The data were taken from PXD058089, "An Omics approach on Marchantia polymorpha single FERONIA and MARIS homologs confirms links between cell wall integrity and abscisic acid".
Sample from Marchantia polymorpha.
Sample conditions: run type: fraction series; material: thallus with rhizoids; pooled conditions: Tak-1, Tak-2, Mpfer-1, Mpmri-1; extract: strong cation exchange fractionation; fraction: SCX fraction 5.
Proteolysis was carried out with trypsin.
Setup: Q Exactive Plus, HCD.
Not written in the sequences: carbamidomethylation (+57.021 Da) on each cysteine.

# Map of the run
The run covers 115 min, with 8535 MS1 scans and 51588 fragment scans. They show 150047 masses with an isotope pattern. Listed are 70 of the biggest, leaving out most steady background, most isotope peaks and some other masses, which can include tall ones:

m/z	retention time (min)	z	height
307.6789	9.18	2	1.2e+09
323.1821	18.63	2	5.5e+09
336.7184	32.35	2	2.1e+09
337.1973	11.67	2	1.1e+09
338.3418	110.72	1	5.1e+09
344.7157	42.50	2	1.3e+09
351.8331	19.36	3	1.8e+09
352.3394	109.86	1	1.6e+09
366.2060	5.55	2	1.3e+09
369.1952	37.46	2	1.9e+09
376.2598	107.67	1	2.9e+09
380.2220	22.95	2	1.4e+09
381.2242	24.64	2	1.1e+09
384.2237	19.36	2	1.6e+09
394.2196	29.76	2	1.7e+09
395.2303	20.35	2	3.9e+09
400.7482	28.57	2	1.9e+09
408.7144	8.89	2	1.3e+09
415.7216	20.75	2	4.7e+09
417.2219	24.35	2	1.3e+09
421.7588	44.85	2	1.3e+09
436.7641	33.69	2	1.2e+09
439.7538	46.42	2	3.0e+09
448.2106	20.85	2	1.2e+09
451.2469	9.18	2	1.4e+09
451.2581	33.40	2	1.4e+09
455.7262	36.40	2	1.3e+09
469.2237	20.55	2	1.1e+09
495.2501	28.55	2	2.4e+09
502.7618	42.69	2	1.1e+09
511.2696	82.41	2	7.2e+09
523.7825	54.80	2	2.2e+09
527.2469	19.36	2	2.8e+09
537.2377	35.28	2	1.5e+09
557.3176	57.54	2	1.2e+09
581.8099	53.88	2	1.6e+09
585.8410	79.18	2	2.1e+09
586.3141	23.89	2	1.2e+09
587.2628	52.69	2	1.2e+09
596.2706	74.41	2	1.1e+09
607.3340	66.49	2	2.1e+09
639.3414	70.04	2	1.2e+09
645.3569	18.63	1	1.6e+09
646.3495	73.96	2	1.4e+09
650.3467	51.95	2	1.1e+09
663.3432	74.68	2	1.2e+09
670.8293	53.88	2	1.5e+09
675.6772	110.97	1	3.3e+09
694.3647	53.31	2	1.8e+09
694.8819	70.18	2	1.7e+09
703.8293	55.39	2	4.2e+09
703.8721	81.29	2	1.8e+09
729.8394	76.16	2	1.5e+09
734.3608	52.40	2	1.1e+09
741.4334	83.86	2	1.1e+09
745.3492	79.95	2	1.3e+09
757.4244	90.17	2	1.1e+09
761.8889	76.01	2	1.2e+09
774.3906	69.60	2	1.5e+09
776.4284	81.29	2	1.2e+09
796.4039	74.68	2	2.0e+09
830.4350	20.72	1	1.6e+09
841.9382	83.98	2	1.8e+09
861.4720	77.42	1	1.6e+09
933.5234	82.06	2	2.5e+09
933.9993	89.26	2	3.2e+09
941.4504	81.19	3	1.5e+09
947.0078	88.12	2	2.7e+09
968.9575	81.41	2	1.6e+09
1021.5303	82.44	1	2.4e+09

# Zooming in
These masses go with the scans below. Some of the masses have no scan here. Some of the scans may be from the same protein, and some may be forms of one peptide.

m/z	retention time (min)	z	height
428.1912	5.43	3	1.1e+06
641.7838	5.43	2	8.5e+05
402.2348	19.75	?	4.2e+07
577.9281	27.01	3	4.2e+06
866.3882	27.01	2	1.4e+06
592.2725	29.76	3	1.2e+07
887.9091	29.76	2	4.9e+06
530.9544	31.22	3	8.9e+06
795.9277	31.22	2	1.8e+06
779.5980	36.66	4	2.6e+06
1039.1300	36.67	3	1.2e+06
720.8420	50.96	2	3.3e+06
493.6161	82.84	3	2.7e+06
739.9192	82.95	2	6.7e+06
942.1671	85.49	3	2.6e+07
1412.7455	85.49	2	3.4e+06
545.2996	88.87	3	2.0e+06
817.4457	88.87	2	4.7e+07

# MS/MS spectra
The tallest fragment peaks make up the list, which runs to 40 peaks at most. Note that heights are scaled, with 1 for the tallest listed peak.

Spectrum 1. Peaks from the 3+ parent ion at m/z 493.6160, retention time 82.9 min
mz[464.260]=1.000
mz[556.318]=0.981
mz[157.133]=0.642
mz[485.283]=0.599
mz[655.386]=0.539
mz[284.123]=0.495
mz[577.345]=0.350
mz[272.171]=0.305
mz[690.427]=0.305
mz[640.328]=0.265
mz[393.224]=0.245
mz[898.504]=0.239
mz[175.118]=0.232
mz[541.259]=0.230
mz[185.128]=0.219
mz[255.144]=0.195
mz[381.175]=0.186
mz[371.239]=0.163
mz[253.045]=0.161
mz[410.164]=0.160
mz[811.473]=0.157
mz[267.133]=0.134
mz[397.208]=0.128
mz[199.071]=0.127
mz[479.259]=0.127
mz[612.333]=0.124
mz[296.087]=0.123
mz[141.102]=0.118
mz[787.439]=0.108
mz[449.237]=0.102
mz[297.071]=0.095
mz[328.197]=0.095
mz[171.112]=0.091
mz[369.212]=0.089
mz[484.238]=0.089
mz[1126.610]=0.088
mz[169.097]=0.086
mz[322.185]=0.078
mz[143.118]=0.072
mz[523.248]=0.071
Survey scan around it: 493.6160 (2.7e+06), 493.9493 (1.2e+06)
Fragment ions:
| m/z | ion |
|---|---|
| 175.118 | y1 +R |
| 272.171 | y2 +P |
| 371.239 | y3 +V |
| 485.283 | y4 +N |
| 556.318 | y5 +A |
| 655.386 | y6 +V |
| 328.197 | y6(2+) |
| 811.473 | y8 +GV |
| 898.504 | y9 +S |
| 1126.610 | y11 +DL |
| 185.128 | b2 +AL |
| 255.144 | y2-NH3 |
| 157.133 | a2 |
| 141.102 | internal-PA-CO |
| 143.118 | internal-VA-CO |
| 169.097 | internal-PA |
| 171.112 | internal-VA |
| 284.123 | internal-PAD |
| 397.208 | internal-LPAD |
| 484.238 | internal-PADLS |
| 541.259 | internal-PADLSG |
Candidates, best first:
#1 ALPADLSGVVANVPR - confident, 99%
From: C3H1-type domain-containing protein (AXG93_1278s1110, A0A176WS34)

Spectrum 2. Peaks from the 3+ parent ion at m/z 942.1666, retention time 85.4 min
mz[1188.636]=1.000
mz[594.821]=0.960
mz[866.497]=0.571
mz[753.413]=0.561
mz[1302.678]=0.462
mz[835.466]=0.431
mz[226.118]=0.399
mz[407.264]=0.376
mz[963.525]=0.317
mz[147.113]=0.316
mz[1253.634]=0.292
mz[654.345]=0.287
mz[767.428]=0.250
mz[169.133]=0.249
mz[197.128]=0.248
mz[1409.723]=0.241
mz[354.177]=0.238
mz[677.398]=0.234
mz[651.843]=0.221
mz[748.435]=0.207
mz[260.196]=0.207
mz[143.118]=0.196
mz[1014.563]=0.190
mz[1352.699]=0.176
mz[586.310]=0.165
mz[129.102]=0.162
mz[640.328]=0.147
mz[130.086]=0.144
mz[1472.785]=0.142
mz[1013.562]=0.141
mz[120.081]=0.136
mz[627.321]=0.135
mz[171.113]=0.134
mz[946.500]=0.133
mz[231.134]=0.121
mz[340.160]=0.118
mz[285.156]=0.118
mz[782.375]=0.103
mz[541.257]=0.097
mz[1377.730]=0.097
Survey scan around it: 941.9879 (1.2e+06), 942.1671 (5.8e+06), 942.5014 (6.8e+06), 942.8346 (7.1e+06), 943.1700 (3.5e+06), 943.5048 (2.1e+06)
Fragment ions:
| m/z | ion |
|---|---|
| 147.113 | y1 +K |
| 260.196 | y2 +L |
| 407.264 | y3 +F |
| 677.398 | y6 +GNV |
| 748.435 | y7 +A |
| 835.466 | y8 +S |
| 963.525 | y9 +Q |
| 1188.636 | y11 +PQ |
| 594.821 | y11(2+) |
| 1302.678 | y12 +N |
| 651.843 | y12(2+) |
| 1472.785 | y14 +GI |
| 197.128 | b2 +VP |
| 640.328 | b7 |
| 753.413 | b8 +I |
| 866.497 | b9 +I |
| 1253.634 | b13 |
| 1352.699 | b14 +V |
| 1409.723 | b15 +G |
| 129.102 | y1-H2O |
| 130.086 | y1-NH3 |
| 946.500 | y9-NH3 |
| 586.310 | y11-NH3(2+) |
| 169.133 | a2 |
| 143.118 | internal-GI-CO |
| 171.113 | internal-GI |
| 226.118 | internal-PQ |
| 285.156 | internal-GIN |
| 340.160 | internal-NPQ |
| 354.177 | internal-PQQ |
| 541.257 | internal-PPSTSA |
| 120.081 | imm(F) |
Candidates, best first:
#1 VPPSTSAIITNDGVGINPQQSAGNVFLK - confident, 98%
From: Ubiquitin-fold modifier 1 (MARPO_0081s0039, A0A2R6WKE2)

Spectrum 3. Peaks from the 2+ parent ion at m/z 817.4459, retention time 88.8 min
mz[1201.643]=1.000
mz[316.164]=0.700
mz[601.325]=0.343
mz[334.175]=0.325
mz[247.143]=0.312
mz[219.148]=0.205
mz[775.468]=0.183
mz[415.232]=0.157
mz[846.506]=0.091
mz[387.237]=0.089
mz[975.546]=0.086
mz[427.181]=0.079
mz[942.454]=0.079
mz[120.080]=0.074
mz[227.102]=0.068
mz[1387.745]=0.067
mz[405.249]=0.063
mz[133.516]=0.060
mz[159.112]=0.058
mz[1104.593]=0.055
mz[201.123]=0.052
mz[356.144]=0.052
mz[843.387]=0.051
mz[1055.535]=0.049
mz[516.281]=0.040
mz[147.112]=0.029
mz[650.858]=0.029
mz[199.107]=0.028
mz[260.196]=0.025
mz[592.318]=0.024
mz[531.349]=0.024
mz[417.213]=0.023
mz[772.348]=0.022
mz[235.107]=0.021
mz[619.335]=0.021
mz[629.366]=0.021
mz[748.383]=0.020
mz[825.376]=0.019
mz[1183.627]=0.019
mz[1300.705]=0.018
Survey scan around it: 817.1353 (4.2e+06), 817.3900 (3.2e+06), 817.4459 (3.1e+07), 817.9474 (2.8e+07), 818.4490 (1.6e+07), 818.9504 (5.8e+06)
Fragment ions:
| m/z | ion |
|---|---|
| 147.112 | y1 +K |
| 260.196 | y2 +L |
| 531.349 | y5 +TAV |
| 775.468 | y7 +PF |
| 846.506 | y8 +A |
| 975.546 | y9 +E |
| 1104.593 | y10 +E |
| 1201.643 | y11 +P |
| 601.325 | y11(2+) |
| 1300.705 | y12 +V |
| 650.858 | y12(2+) |
| 1387.745 | y13 +S |
| 247.143 | b2 +VF |
| 334.175 | b3 +S |
| 1183.627 | y11-H2O |
| 592.318 | y11-H2O(2+) |
| 316.164 | b3-H2O |
| 415.232 | b4-H2O |
| 219.148 | a2 |
| 199.107 | internal-PE-CO |
| 227.102 | internal-PE |
| 235.107 | internal-FS |
| 356.144 | internal-PEE |
| 417.213 | internal-APFT |
| 427.181 | internal-PEEA |
| 516.281 | internal-PFTAV |
| 629.366 | internal-PFTAVL |
| 120.080 | imm(F) |
Candidates, best first:
#1 VFSVPEEAPFTAVLK - confident, 99%
From: Ubiquitin-fold modifier 1 (MARPO_0081s0039, A0A2R6WKE2)

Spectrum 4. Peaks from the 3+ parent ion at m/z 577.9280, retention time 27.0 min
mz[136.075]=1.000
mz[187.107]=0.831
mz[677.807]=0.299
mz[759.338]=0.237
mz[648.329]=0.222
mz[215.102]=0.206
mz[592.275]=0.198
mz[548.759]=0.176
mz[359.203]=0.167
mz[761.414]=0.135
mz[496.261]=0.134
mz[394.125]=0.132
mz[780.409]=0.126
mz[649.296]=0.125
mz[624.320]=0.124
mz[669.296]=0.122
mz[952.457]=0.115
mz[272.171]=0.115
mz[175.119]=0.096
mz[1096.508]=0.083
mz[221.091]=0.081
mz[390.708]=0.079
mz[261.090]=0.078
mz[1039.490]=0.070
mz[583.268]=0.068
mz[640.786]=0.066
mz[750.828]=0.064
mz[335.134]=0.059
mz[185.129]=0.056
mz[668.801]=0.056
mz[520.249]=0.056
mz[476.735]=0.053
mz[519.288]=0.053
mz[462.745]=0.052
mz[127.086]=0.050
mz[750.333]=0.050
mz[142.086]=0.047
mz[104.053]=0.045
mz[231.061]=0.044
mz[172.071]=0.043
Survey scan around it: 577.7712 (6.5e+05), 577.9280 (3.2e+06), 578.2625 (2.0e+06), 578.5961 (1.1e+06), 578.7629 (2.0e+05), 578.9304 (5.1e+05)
Fragment ions:
| m/z | ion |
|---|---|
| 175.119 | y1 +R |
| 272.171 | y2 +P |
| 359.203 | y3 +S |
| 496.261 | y4 +H |
| 624.320 | y5 +Q |
| 780.409 | y7 +GV |
| 390.708 | y7(2+) |
| 952.457 | y9 +GD |
| 476.735 | y9(2+) |
| 1039.490 | y10 +S |
| 520.249 | y10(2+) |
| 1096.508 | y11 +G |
| 548.759 | y11(2+) |
| 592.275 | y12(2+) +S |
| 649.296 | y13(2+) +N |
| 677.807 | y14(2+) +G |
| 759.338 | y15(2+) +Y |
| 215.102 | b2 +DV |
| 583.268 | y12-H2O(2+) |
| 640.786 | y13-NH3(2+) |
| 668.801 | y14-H2O(2+) |
| 669.296 | y14-NH3(2+) |
| 750.333 | y15-H2O(2+) |
| 750.828 | y15-NH3(2+) |
| 187.107 | a2 |
| 172.071 | internal-GN |
| 221.091 | internal-YG |
| 335.134 | internal-YGN |
| 136.075 | imm(Y) |
Candidates, best first:
#1 DVYGNSGSGDGVQHSPR - confident, 99%
From: Uncharacterized protein (AXG93_625s1080, A0A176VC84)

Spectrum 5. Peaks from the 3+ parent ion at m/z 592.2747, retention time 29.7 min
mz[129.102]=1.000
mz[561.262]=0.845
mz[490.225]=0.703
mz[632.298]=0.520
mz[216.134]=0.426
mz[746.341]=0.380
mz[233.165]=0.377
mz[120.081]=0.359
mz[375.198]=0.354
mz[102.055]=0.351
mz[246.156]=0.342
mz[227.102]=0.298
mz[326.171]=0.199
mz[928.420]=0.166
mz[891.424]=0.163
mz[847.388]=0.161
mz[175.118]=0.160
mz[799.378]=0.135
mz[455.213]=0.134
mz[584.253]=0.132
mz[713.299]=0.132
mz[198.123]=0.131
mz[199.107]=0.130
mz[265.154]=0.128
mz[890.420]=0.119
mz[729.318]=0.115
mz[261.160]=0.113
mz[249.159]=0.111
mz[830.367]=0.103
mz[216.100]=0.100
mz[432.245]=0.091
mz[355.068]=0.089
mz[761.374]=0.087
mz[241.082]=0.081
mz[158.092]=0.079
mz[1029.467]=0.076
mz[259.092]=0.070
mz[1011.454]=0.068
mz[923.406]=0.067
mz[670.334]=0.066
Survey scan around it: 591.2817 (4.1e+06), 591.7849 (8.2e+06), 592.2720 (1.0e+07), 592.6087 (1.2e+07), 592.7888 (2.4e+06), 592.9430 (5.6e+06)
Fragment ions:
| m/z | ion |
|---|---|
| 175.118 | y1 +R |
| 246.156 | y2 +A |
| 375.198 | y3 +E |
| 490.225 | y4 +D |
| 561.262 | y5 +A |
| 632.298 | y6 +A |
| 746.341 | y7 +N |
| 847.388 | y8 +T |
| 216.134 | b2 +SK |
| 670.334 | b6 |
| 799.378 | b7 +E |
| 928.420 | b8 +E |
| 1029.467 | b9 +T |
| 158.092 | y1-NH3 |
| 729.318 | y7-NH3 |
| 830.367 | y8-NH3 |
| 198.123 | b2-H2O |
| 199.107 | b2-NH3 |
| 1011.454 | b9-H2O |
| 216.100 | internal-TN |
| 227.102 | internal-PE |
| 241.082 | internal-EE-H2O |
| 259.092 | internal-EE |
| 326.171 | internal-PEV |
| 455.213 | internal-PEVE |
| 584.253 | internal-PEVEE |
| 713.299 | internal-PEVEEE |
| 102.055 | imm(E) |
Candidates, best first:
#1 SKPEVEEETNAADEAR - confident, 98%
From: C3H1-type domain-containing protein (AXG93_1278s1110, A0A176WS34)

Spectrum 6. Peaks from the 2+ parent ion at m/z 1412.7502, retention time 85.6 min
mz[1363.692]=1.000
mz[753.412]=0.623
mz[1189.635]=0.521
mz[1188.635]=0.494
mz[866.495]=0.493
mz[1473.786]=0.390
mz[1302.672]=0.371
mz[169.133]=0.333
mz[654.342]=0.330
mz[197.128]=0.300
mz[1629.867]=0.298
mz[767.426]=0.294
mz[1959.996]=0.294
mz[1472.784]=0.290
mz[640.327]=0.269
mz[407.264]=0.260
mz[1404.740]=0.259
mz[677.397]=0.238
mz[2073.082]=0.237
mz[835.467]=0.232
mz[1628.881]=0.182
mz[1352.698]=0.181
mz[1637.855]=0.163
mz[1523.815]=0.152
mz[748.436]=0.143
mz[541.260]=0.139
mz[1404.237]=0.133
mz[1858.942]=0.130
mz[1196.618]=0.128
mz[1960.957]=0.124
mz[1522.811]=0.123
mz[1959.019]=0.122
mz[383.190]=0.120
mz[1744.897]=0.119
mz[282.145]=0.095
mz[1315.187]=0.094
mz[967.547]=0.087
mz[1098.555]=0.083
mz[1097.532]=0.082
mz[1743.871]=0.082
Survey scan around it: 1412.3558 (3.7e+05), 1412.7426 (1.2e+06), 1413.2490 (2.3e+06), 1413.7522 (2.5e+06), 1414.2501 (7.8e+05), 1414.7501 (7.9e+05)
The same neutral mass as scan 2, at another charge and at about the same time. Recurring here: scan 2's b14, y3, y6, y7, y8, y11, y12 and y14.
Fragment ions:
| m/z | ion |
|---|---|
| 407.264 | y3 +FLK |
| 677.397 | y6 +GNV |
| 748.436 | y7 +A |
| 835.467 | y8 +S |
| 1188.635 | y11 +PQQ |
| 1302.672 | y12 +N |
| 1472.784 | y14 +GI |
| 1628.881 | y16 +GV |
| 197.128 | b2 +VP |
| 640.327 | b7 |
| 753.412 | b8 +I |
| 866.495 | b9 +I |
| 967.547 | b10 +T |
| 1196.618 | b12 +ND |
| 1352.698 | b14 +GV |
| 1522.811 | b16 +GI |
| 169.133 | a2 |
| 1404.237 | p-NH3(2+) |
| 282.145 | internal-PPS |
| 383.190 | internal-PPST |
| 541.260 | internal-PPSTSA |
| 1189.635 | y11 13C |
| 1404.740 | p-NH3(2+) 13C |
| 1473.786 | y14 13C |
| 1523.815 | b16 13C |
Candidates, best first:
#1 VPPSTSAIITNDGVGINPQQSAGNVFLK - confident, 98%
From: Ubiquitin-fold modifier 1 (MARPO_0081s0039, A0A2R6WKE2)

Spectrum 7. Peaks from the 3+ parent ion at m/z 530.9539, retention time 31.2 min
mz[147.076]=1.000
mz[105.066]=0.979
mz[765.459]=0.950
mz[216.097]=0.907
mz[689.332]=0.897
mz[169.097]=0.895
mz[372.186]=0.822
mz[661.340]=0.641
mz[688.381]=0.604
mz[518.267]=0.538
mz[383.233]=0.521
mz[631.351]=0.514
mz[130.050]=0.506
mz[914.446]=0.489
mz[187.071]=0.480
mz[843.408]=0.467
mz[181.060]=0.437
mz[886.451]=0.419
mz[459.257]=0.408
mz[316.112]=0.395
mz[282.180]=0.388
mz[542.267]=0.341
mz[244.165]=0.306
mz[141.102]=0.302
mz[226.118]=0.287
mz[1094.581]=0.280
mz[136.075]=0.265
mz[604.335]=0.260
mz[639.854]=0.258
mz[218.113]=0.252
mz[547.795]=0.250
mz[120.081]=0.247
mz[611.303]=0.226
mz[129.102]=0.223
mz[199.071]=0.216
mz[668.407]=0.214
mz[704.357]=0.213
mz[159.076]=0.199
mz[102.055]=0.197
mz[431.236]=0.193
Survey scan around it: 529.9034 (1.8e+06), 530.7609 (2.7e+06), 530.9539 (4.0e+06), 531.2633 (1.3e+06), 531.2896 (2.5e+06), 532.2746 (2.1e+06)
Fragment ions:
| m/z | ion |
|---|---|
| 244.165 | y2 +PK |
| 668.407 | y6 |
| 765.459 | y7 +P |
| 383.233 | y7(2+) |
| 1094.581 | y10 +AEE |
| 547.795 | y10(2+) |
| 604.335 | y11(2+) +I |
| 639.854 | y12(2+) +A |
| 688.381 | y13(2+) +P |
| 459.257 | y13(3+) |
| 216.097 | b2 +SQ |
| 129.102 | y1-H2O |
| 199.071 | b2-NH3 |
| 282.180 | internal-PAI |
| 611.303 | internal-PAIAEE |
| 102.055 | imm(E) |
Candidates, best first:
#1 SQPAIAEEPPAKQPK - confident, 99%
From: C3H1-type domain-containing protein (AXG93_1278s1110, A0A176WS34)
Looks chimeric with: GEEIISGAQR (2+), giving b2 187.071, b3 316.112, y4 431.236, y5 518.267, y6 631.351

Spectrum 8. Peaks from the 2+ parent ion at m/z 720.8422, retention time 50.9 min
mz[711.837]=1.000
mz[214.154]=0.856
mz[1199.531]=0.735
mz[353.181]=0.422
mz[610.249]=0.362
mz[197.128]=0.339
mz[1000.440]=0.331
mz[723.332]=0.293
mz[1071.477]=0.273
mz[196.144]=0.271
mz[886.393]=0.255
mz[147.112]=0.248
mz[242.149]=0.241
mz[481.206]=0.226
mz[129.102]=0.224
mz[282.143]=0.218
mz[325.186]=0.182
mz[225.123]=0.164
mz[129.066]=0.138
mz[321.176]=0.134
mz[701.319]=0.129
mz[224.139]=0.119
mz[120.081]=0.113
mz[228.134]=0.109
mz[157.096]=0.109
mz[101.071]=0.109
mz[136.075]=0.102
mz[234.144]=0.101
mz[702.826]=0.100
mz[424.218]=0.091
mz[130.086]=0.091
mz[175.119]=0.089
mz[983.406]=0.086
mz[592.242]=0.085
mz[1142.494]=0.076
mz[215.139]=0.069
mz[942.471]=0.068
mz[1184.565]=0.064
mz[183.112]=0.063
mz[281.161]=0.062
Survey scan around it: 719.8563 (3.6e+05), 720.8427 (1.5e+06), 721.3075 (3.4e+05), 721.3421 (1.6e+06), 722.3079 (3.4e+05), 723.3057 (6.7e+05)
Fragment ions:
| m/z | ion |
|---|---|
| 147.112 | y1 +K |
| 234.144 | y2 +S |
| 321.176 | y3 +S |
| 481.206 | y4 +C |
| 610.249 | y5 +E |
| 723.332 | y6 +I |
| 886.393 | y7 +Y |
| 1000.440 | y8 +N |
| 1071.477 | y9 +A |
| 1199.531 | y11 +GA |
| 242.149 | b2 +QI |
| 129.102 | y1-H2O |
| 130.086 | y1-NH3 |
| 592.242 | y5-H2O |
| 983.406 | y8-NH3 |
| 224.139 | b2-H2O |
| 225.123 | b2-NH3 |
| 281.161 | b3-H2O |
| 282.143 | b3-NH3 |
| 353.181 | b4-NH3 |
| 424.218 | b5-NH3 |
| 701.319 | b7-NH3 |
| 942.471 | b9-H2O |
| 101.071 | a1 |
| 214.154 | a2 |
| 711.837 | p-H2O(2+) |
| 129.066 | internal-GA |
| 136.075 | imm(Y) |
Candidates, best first:
#1 QIGAANYIECSSK - confident, 99%
From: Uncharacterized protein (AXG93_392s1220, A0A176WR15)

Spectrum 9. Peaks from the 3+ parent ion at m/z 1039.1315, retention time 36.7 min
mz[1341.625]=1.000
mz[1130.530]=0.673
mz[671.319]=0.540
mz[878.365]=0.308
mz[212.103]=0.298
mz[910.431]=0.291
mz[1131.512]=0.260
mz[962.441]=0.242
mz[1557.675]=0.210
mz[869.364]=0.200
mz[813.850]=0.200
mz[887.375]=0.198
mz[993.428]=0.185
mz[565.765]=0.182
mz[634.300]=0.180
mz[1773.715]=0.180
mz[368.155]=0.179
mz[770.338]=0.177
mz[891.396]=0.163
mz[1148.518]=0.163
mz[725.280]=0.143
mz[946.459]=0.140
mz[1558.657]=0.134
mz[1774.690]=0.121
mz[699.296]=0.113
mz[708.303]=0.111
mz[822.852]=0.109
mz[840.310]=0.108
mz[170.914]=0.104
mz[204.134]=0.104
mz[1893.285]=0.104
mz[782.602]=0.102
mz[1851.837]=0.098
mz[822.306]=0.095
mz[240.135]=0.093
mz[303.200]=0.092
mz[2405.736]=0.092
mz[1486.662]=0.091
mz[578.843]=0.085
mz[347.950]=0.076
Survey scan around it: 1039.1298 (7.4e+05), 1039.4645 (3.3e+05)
Fragment ions:
| m/z | ion |
|---|---|
| 204.134 | y2 +GK |
| 303.200 | y3 +V |
| 634.300 | y6 +SDE |
| 891.396 | y8 +EQ |
| 962.441 | y9 +A |
| 1130.530 | y11 +PA |
| 565.765 | y11(2+) |
| 1341.625 | y13 +PN |
| 671.319 | y13(2+) |
| 368.155 | b3 +TEH |
| 725.280 | b7 |
| 840.310 | b8 +D |
| 708.303 | b14(2+) |
| 1557.675 | b16 +AA |
| 822.852 | b17(2+) +S |
| 887.375 | b18(2+) +E |
| 822.306 | b8-H2O |
| 699.296 | b14-H2O(2+) |
| 770.338 | b16-H2O(2+) |
| 813.850 | b17-H2O(2+) |
| 878.365 | b18-H2O(2+) |
| 212.103 | internal-PN |
| 240.135 | internal-PAA |
Candidates, best first:
#1 TEHGGQDDKSSSVSAASEPNPAAEQSDEVGK at M+1 - probable, 90%
From: C3H1-type domain-containing protein (AXG93_1278s1110, A0A176WS34)

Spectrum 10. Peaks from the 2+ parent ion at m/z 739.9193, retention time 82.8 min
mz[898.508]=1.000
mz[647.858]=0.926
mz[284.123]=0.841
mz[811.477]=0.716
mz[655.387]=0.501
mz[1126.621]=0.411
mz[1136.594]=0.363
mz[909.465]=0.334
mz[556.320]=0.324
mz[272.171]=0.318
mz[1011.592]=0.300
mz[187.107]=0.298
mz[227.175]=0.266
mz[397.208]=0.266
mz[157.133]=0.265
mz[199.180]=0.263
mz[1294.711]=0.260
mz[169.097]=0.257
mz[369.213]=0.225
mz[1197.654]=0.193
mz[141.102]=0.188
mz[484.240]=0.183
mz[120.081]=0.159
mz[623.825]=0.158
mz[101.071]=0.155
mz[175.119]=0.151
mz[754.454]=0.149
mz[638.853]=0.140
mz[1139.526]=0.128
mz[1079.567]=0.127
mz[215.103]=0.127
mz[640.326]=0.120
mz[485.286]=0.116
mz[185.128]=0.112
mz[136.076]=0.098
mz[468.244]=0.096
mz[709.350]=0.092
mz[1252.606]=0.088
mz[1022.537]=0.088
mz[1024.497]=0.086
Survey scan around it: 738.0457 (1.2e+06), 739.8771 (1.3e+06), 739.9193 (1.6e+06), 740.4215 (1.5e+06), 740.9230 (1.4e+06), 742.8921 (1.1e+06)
The same neutral mass as scan 1, at another charge and at about the same time. Shared peaks include that scan's y1, y2, y4, y5, y6, y8, y9 and y11.
Fragment ions:
| m/z | ion |
|---|---|
| 175.119 | y1 +R |
| 272.171 | y2 +P |
| 485.286 | y4 +NV |
| 556.320 | y5 +A |
| 655.387 | y6 +V |
| 754.454 | y7 +V |
| 811.477 | y8 +G |
| 898.508 | y9 +S |
| 1011.592 | y10 +L |
| 1126.621 | y11 +D |
| 1197.654 | y12 +A |
| 1294.711 | y13 +P |
| 647.858 | y13(2+) |
| 185.128 | b2 +AL |
| 468.244 | b5 +PAD |
| 638.853 | y13-H2O(2+) |
| 157.133 | a2 |
| 141.102 | internal-PA-CO |
| 169.097 | internal-PA |
| 284.123 | internal-PAD |
| 397.208 | internal-LPAD |
| 484.240 | internal-PADLS |
Candidates, best first:
#1 ALPADLSGVVANVPR - confident, 99%
From: C3H1-type domain-containing protein (AXG93_1278s1110, A0A176WS34)

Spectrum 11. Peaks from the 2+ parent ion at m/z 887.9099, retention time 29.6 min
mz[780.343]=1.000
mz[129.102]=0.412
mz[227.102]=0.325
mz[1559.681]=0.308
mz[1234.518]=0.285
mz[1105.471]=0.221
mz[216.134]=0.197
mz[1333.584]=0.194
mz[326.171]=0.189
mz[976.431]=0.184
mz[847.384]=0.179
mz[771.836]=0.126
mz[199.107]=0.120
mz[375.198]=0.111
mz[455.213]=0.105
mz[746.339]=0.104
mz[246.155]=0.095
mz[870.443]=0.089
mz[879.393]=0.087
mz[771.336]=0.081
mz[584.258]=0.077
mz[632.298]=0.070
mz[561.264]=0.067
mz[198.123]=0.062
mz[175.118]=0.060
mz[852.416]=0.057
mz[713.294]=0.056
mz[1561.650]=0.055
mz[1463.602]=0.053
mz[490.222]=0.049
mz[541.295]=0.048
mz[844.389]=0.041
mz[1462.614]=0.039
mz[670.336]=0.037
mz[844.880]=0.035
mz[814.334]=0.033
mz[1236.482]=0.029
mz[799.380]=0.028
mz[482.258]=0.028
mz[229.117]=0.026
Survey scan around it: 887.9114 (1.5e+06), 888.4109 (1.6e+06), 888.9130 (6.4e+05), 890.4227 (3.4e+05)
The same neutral mass as scan 5, at another charge and at about the same time. Recurring here: that scan's y1, y2, y3, y4, y5, y6, y7 and y8.
Fragment ions:
| m/z | ion |
|---|---|
| 175.118 | y1 +R |
| 246.155 | y2 +A |
| 375.198 | y3 +E |
| 490.222 | y4 +D |
| 561.264 | y5 +A |
| 632.298 | y6 +A |
| 746.339 | y7 +N |
| 847.384 | y8 +T |
| 976.431 | y9 +E |
| 1105.471 | y10 +E |
| 1234.518 | y11 +E |
| 1333.584 | y12 +V |
| 1462.614 | y13 +E |
| 1559.681 | y14 +P |
| 780.343 | y14(2+) |
| 844.389 | y15(2+) +K |
| 216.134 | b2 +SK |
| 541.295 | b5 +PEV |
| 670.336 | b6 +E |
| 799.380 | b7 +E |
| 771.336 | y14-H2O(2+) |
| 771.836 | y14-NH3(2+) |
| 198.123 | b2-H2O |
| 199.107 | b2-NH3 |
| 879.393 | p-NH3(2+) |
| 227.102 | internal-PE |
| 229.117 | internal-EV |
| 326.171 | internal-PEV |
| 455.213 | internal-PEVE |
| 584.258 | internal-PEVEE |
| 713.294 | internal-PEVEEE |
Candidates, best first:
#1 SKPEVEEETNAADEAR - confident, 99%
From: C3H1-type domain-containing protein (AXG93_1278s1110, A0A176WS34)

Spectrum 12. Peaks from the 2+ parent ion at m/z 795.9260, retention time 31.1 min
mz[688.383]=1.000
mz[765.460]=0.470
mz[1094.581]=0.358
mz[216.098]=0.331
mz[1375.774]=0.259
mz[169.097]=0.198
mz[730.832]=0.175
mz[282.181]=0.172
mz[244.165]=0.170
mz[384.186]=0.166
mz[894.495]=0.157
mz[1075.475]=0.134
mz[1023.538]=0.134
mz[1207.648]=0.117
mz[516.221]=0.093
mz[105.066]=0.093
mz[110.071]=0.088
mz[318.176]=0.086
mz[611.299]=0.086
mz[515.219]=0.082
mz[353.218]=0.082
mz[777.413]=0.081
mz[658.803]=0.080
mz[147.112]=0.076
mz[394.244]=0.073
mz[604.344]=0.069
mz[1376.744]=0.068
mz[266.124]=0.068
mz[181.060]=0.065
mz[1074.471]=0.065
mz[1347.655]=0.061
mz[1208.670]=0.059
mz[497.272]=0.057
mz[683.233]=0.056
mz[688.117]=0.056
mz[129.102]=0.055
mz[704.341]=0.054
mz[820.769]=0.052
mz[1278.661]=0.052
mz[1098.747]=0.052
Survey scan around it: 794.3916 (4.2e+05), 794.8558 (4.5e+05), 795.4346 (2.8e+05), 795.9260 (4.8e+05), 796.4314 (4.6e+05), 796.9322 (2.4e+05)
The same neutral mass as scan 7, at another charge and at about the same time. The peaks in common include that scan's b2, y2, y7, y10, y11(2+) and y13(2+).
Fragment ions:
| m/z | ion |
|---|---|
| 147.112 | y1 +K |
| 244.165 | y2 +P |
| 765.460 | y7 |
| 894.495 | y8 +E |
| 1023.538 | y9 +E |
| 1094.581 | y10 +A |
| 1207.648 | y11 +I |
| 604.344 | y11(2+) |
| 1375.774 | y13 +PA |
| 688.383 | y13(2+) |
| 216.098 | b2 +SQ |
| 384.186 | b4 +PA |
| 497.272 | b5 +I |
| 129.102 | y1-H2O |
| 169.097 | internal-PA |
| 282.181 | internal-PAI |
| 353.218 | internal-PAIA |
| 394.244 | internal-PPAK |
| 611.299 | internal-PAIAEE |
Candidates, best first:
#1 SQPAIAEEPPAKQPK - confident, 99%
From: C3H1-type domain-containing protein (AXG93_1278s1110, A0A176WS34)

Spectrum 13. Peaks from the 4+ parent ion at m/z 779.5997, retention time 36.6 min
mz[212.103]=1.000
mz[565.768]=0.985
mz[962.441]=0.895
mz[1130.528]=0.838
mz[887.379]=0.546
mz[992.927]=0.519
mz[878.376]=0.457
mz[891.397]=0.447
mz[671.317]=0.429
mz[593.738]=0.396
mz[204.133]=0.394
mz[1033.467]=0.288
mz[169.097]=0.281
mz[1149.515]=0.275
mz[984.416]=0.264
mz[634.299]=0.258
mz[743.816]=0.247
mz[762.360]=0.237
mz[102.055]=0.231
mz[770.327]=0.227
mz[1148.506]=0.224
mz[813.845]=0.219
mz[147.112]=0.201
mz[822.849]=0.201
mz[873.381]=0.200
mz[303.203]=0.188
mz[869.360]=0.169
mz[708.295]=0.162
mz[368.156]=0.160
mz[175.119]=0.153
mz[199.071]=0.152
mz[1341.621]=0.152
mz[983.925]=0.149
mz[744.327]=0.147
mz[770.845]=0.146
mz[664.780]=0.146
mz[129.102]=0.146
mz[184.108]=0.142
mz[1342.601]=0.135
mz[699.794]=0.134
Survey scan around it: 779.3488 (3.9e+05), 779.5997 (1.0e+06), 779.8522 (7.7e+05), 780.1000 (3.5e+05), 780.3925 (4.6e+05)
Fragment ions:
| m/z | ion |
|---|---|
| 147.112 | y1 +K |
| 204.133 | y2 +G |
| 303.203 | y3 +V |
| 634.299 | y6 +SDE |
| 762.360 | y7 +Q |
| 891.397 | y8 +E |
| 962.441 | y9 +A |
| 1033.467 | y10 +A |
| 1130.528 | y11 +P |
| 565.768 | y11(2+) |
| 1341.621 | y13 +PN |
| 671.317 | y13(2+) |
| 368.156 | b3 +TEH |
| 664.780 | b13(2+) |
| 708.295 | b14(2+) +S |
| 743.816 | b15(2+) +A |
| 822.849 | b17(2+) +AS |
| 887.379 | b18(2+) +E |
| 992.927 | b20(2+) +PN |
| 129.102 | y1-H2O |
| 873.381 | y8-H2O |
| 770.845 | y15-NH3(2+) |
| 699.794 | b14-NH3(2+) |
| 770.327 | b16-H2O(2+) |
| 813.845 | b17-H2O(2+) |
| 878.376 | b18-H2O(2+) |
| 983.925 | b20-H2O(2+) |
| 984.416 | b20-NH3(2+) |
| 169.097 | internal-PA |
| 184.108 | internal-PN-CO |
| 212.103 | internal-PN |
| 102.055 | imm(E) |
Candidates, best first:
#1 TEHGGQDDKSSSVSAASEPNPAAEQSDEVGK at M+1 - confident, 99%
From: C3H1-type domain-containing protein (AXG93_1278s1110, A0A176WS34)

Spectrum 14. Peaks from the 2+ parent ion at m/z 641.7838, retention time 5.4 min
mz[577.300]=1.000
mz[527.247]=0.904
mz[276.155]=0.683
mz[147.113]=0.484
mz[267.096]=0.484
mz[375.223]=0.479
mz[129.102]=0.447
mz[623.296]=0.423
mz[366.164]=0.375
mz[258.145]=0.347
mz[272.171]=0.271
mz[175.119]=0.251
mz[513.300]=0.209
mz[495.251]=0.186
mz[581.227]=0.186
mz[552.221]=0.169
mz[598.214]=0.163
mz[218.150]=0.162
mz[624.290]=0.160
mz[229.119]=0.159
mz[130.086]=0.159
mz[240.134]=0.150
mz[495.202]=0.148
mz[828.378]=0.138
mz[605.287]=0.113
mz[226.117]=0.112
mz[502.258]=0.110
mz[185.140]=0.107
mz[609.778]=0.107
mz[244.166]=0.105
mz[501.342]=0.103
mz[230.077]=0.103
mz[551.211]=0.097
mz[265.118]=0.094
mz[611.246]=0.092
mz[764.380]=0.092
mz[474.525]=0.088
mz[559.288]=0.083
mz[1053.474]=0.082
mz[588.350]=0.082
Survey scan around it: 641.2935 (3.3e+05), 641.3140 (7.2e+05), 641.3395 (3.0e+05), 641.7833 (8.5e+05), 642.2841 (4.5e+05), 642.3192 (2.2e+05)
Fragment ions:
| m/z | ion |
|---|---|
| 175.119 | y1 +R |
| 272.171 | y2 +P |
| 828.378 | y7 |
| 527.247 | y9(2+) +PQ |
| 230.077 | b2 +ND |
| 764.380 | y7-CH4SO |
| 495.251 | y9-CH4SO(2+) |
Candidates, best first:
#1 NDPQM[+15.9949]NTGHPR - probable, 90%
From: Uncharacterized protein (AXG93_625s1080, A0A176VC84)

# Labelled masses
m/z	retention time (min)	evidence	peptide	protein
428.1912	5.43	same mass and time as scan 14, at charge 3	NDPQM[+15.9949]NTGHPR	Uncharacterized protein (A0A176VC84)
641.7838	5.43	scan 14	NDPQM[+15.9949]NTGHPR	Uncharacterized protein (A0A176VC84)
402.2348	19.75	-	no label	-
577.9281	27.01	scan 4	DVYGNSGSGDGVQHSPR	Uncharacterized protein (A0A176VC84)
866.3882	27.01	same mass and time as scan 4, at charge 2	DVYGNSGSGDGVQHSPR	Uncharacterized protein (A0A176VC84)
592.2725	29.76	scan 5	SKPEVEEETNAADEAR	C3H1-type domain-containing protein (A0A176WS34)
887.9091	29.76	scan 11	SKPEVEEETNAADEAR	C3H1-type domain-containing protein (A0A176WS34)
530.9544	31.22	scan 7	SQPAIAEEPPAKQPK	C3H1-type domain-containing protein (A0A176WS34)
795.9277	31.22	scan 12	SQPAIAEEPPAKQPK	C3H1-type domain-containing protein (A0A176WS34)
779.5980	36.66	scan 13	TEHGGQDDKSSSVSAASEPNPAAEQSDEVGK at M+1	C3H1-type domain-containing protein (A0A176WS34)
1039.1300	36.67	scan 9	TEHGGQDDKSSSVSAASEPNPAAEQSDEVGK at M+1	C3H1-type domain-containing protein (A0A176WS34)
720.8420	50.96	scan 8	QIGAANYIECSSK	Uncharacterized protein (A0A176WR15)
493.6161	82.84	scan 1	ALPADLSGVVANVPR	C3H1-type domain-containing protein (A0A176WS34)
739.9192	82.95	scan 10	ALPADLSGVVANVPR	C3H1-type domain-containing protein (A0A176WS34)
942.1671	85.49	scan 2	VPPSTSAIITNDGVGINPQQSAGNVFLK	Ubiquitin-fold modifier 1 (A0A2R6WKE2)
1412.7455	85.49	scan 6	VPPSTSAIITNDGVGINPQQSAGNVFLK	Ubiquitin-fold modifier 1 (A0A2R6WKE2)
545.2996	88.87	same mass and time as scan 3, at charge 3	VFSVPEEAPFTAVLK	Ubiquitin-fold modifier 1 (A0A2R6WKE2)
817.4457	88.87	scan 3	VFSVPEEAPFTAVLK	Ubiquitin-fold modifier 1 (A0A2R6WKE2)

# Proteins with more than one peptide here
- Scans 1, 5, 7, 9, 10, 11, 12 and 13: 4 peptides of C3H1-type domain-containing protein (AXG93_1278s1110, A0A176WS34). These scans cover residues 12-73 and 78-92 of its 783 residues.
- Scans 2, 3 and 6: 2 peptides of Ubiquitin-fold modifier 1 (MARPO_0081s0039, A0A2R6WKE2). These scans cover residues 22-36 and 44-71 of its 88 residues.
- Scans 4 and 14: 2 peptides of Uncharacterized protein (AXG93_625s1080, A0A176VC84). These scans cover residues 69-96 of its 403 residues.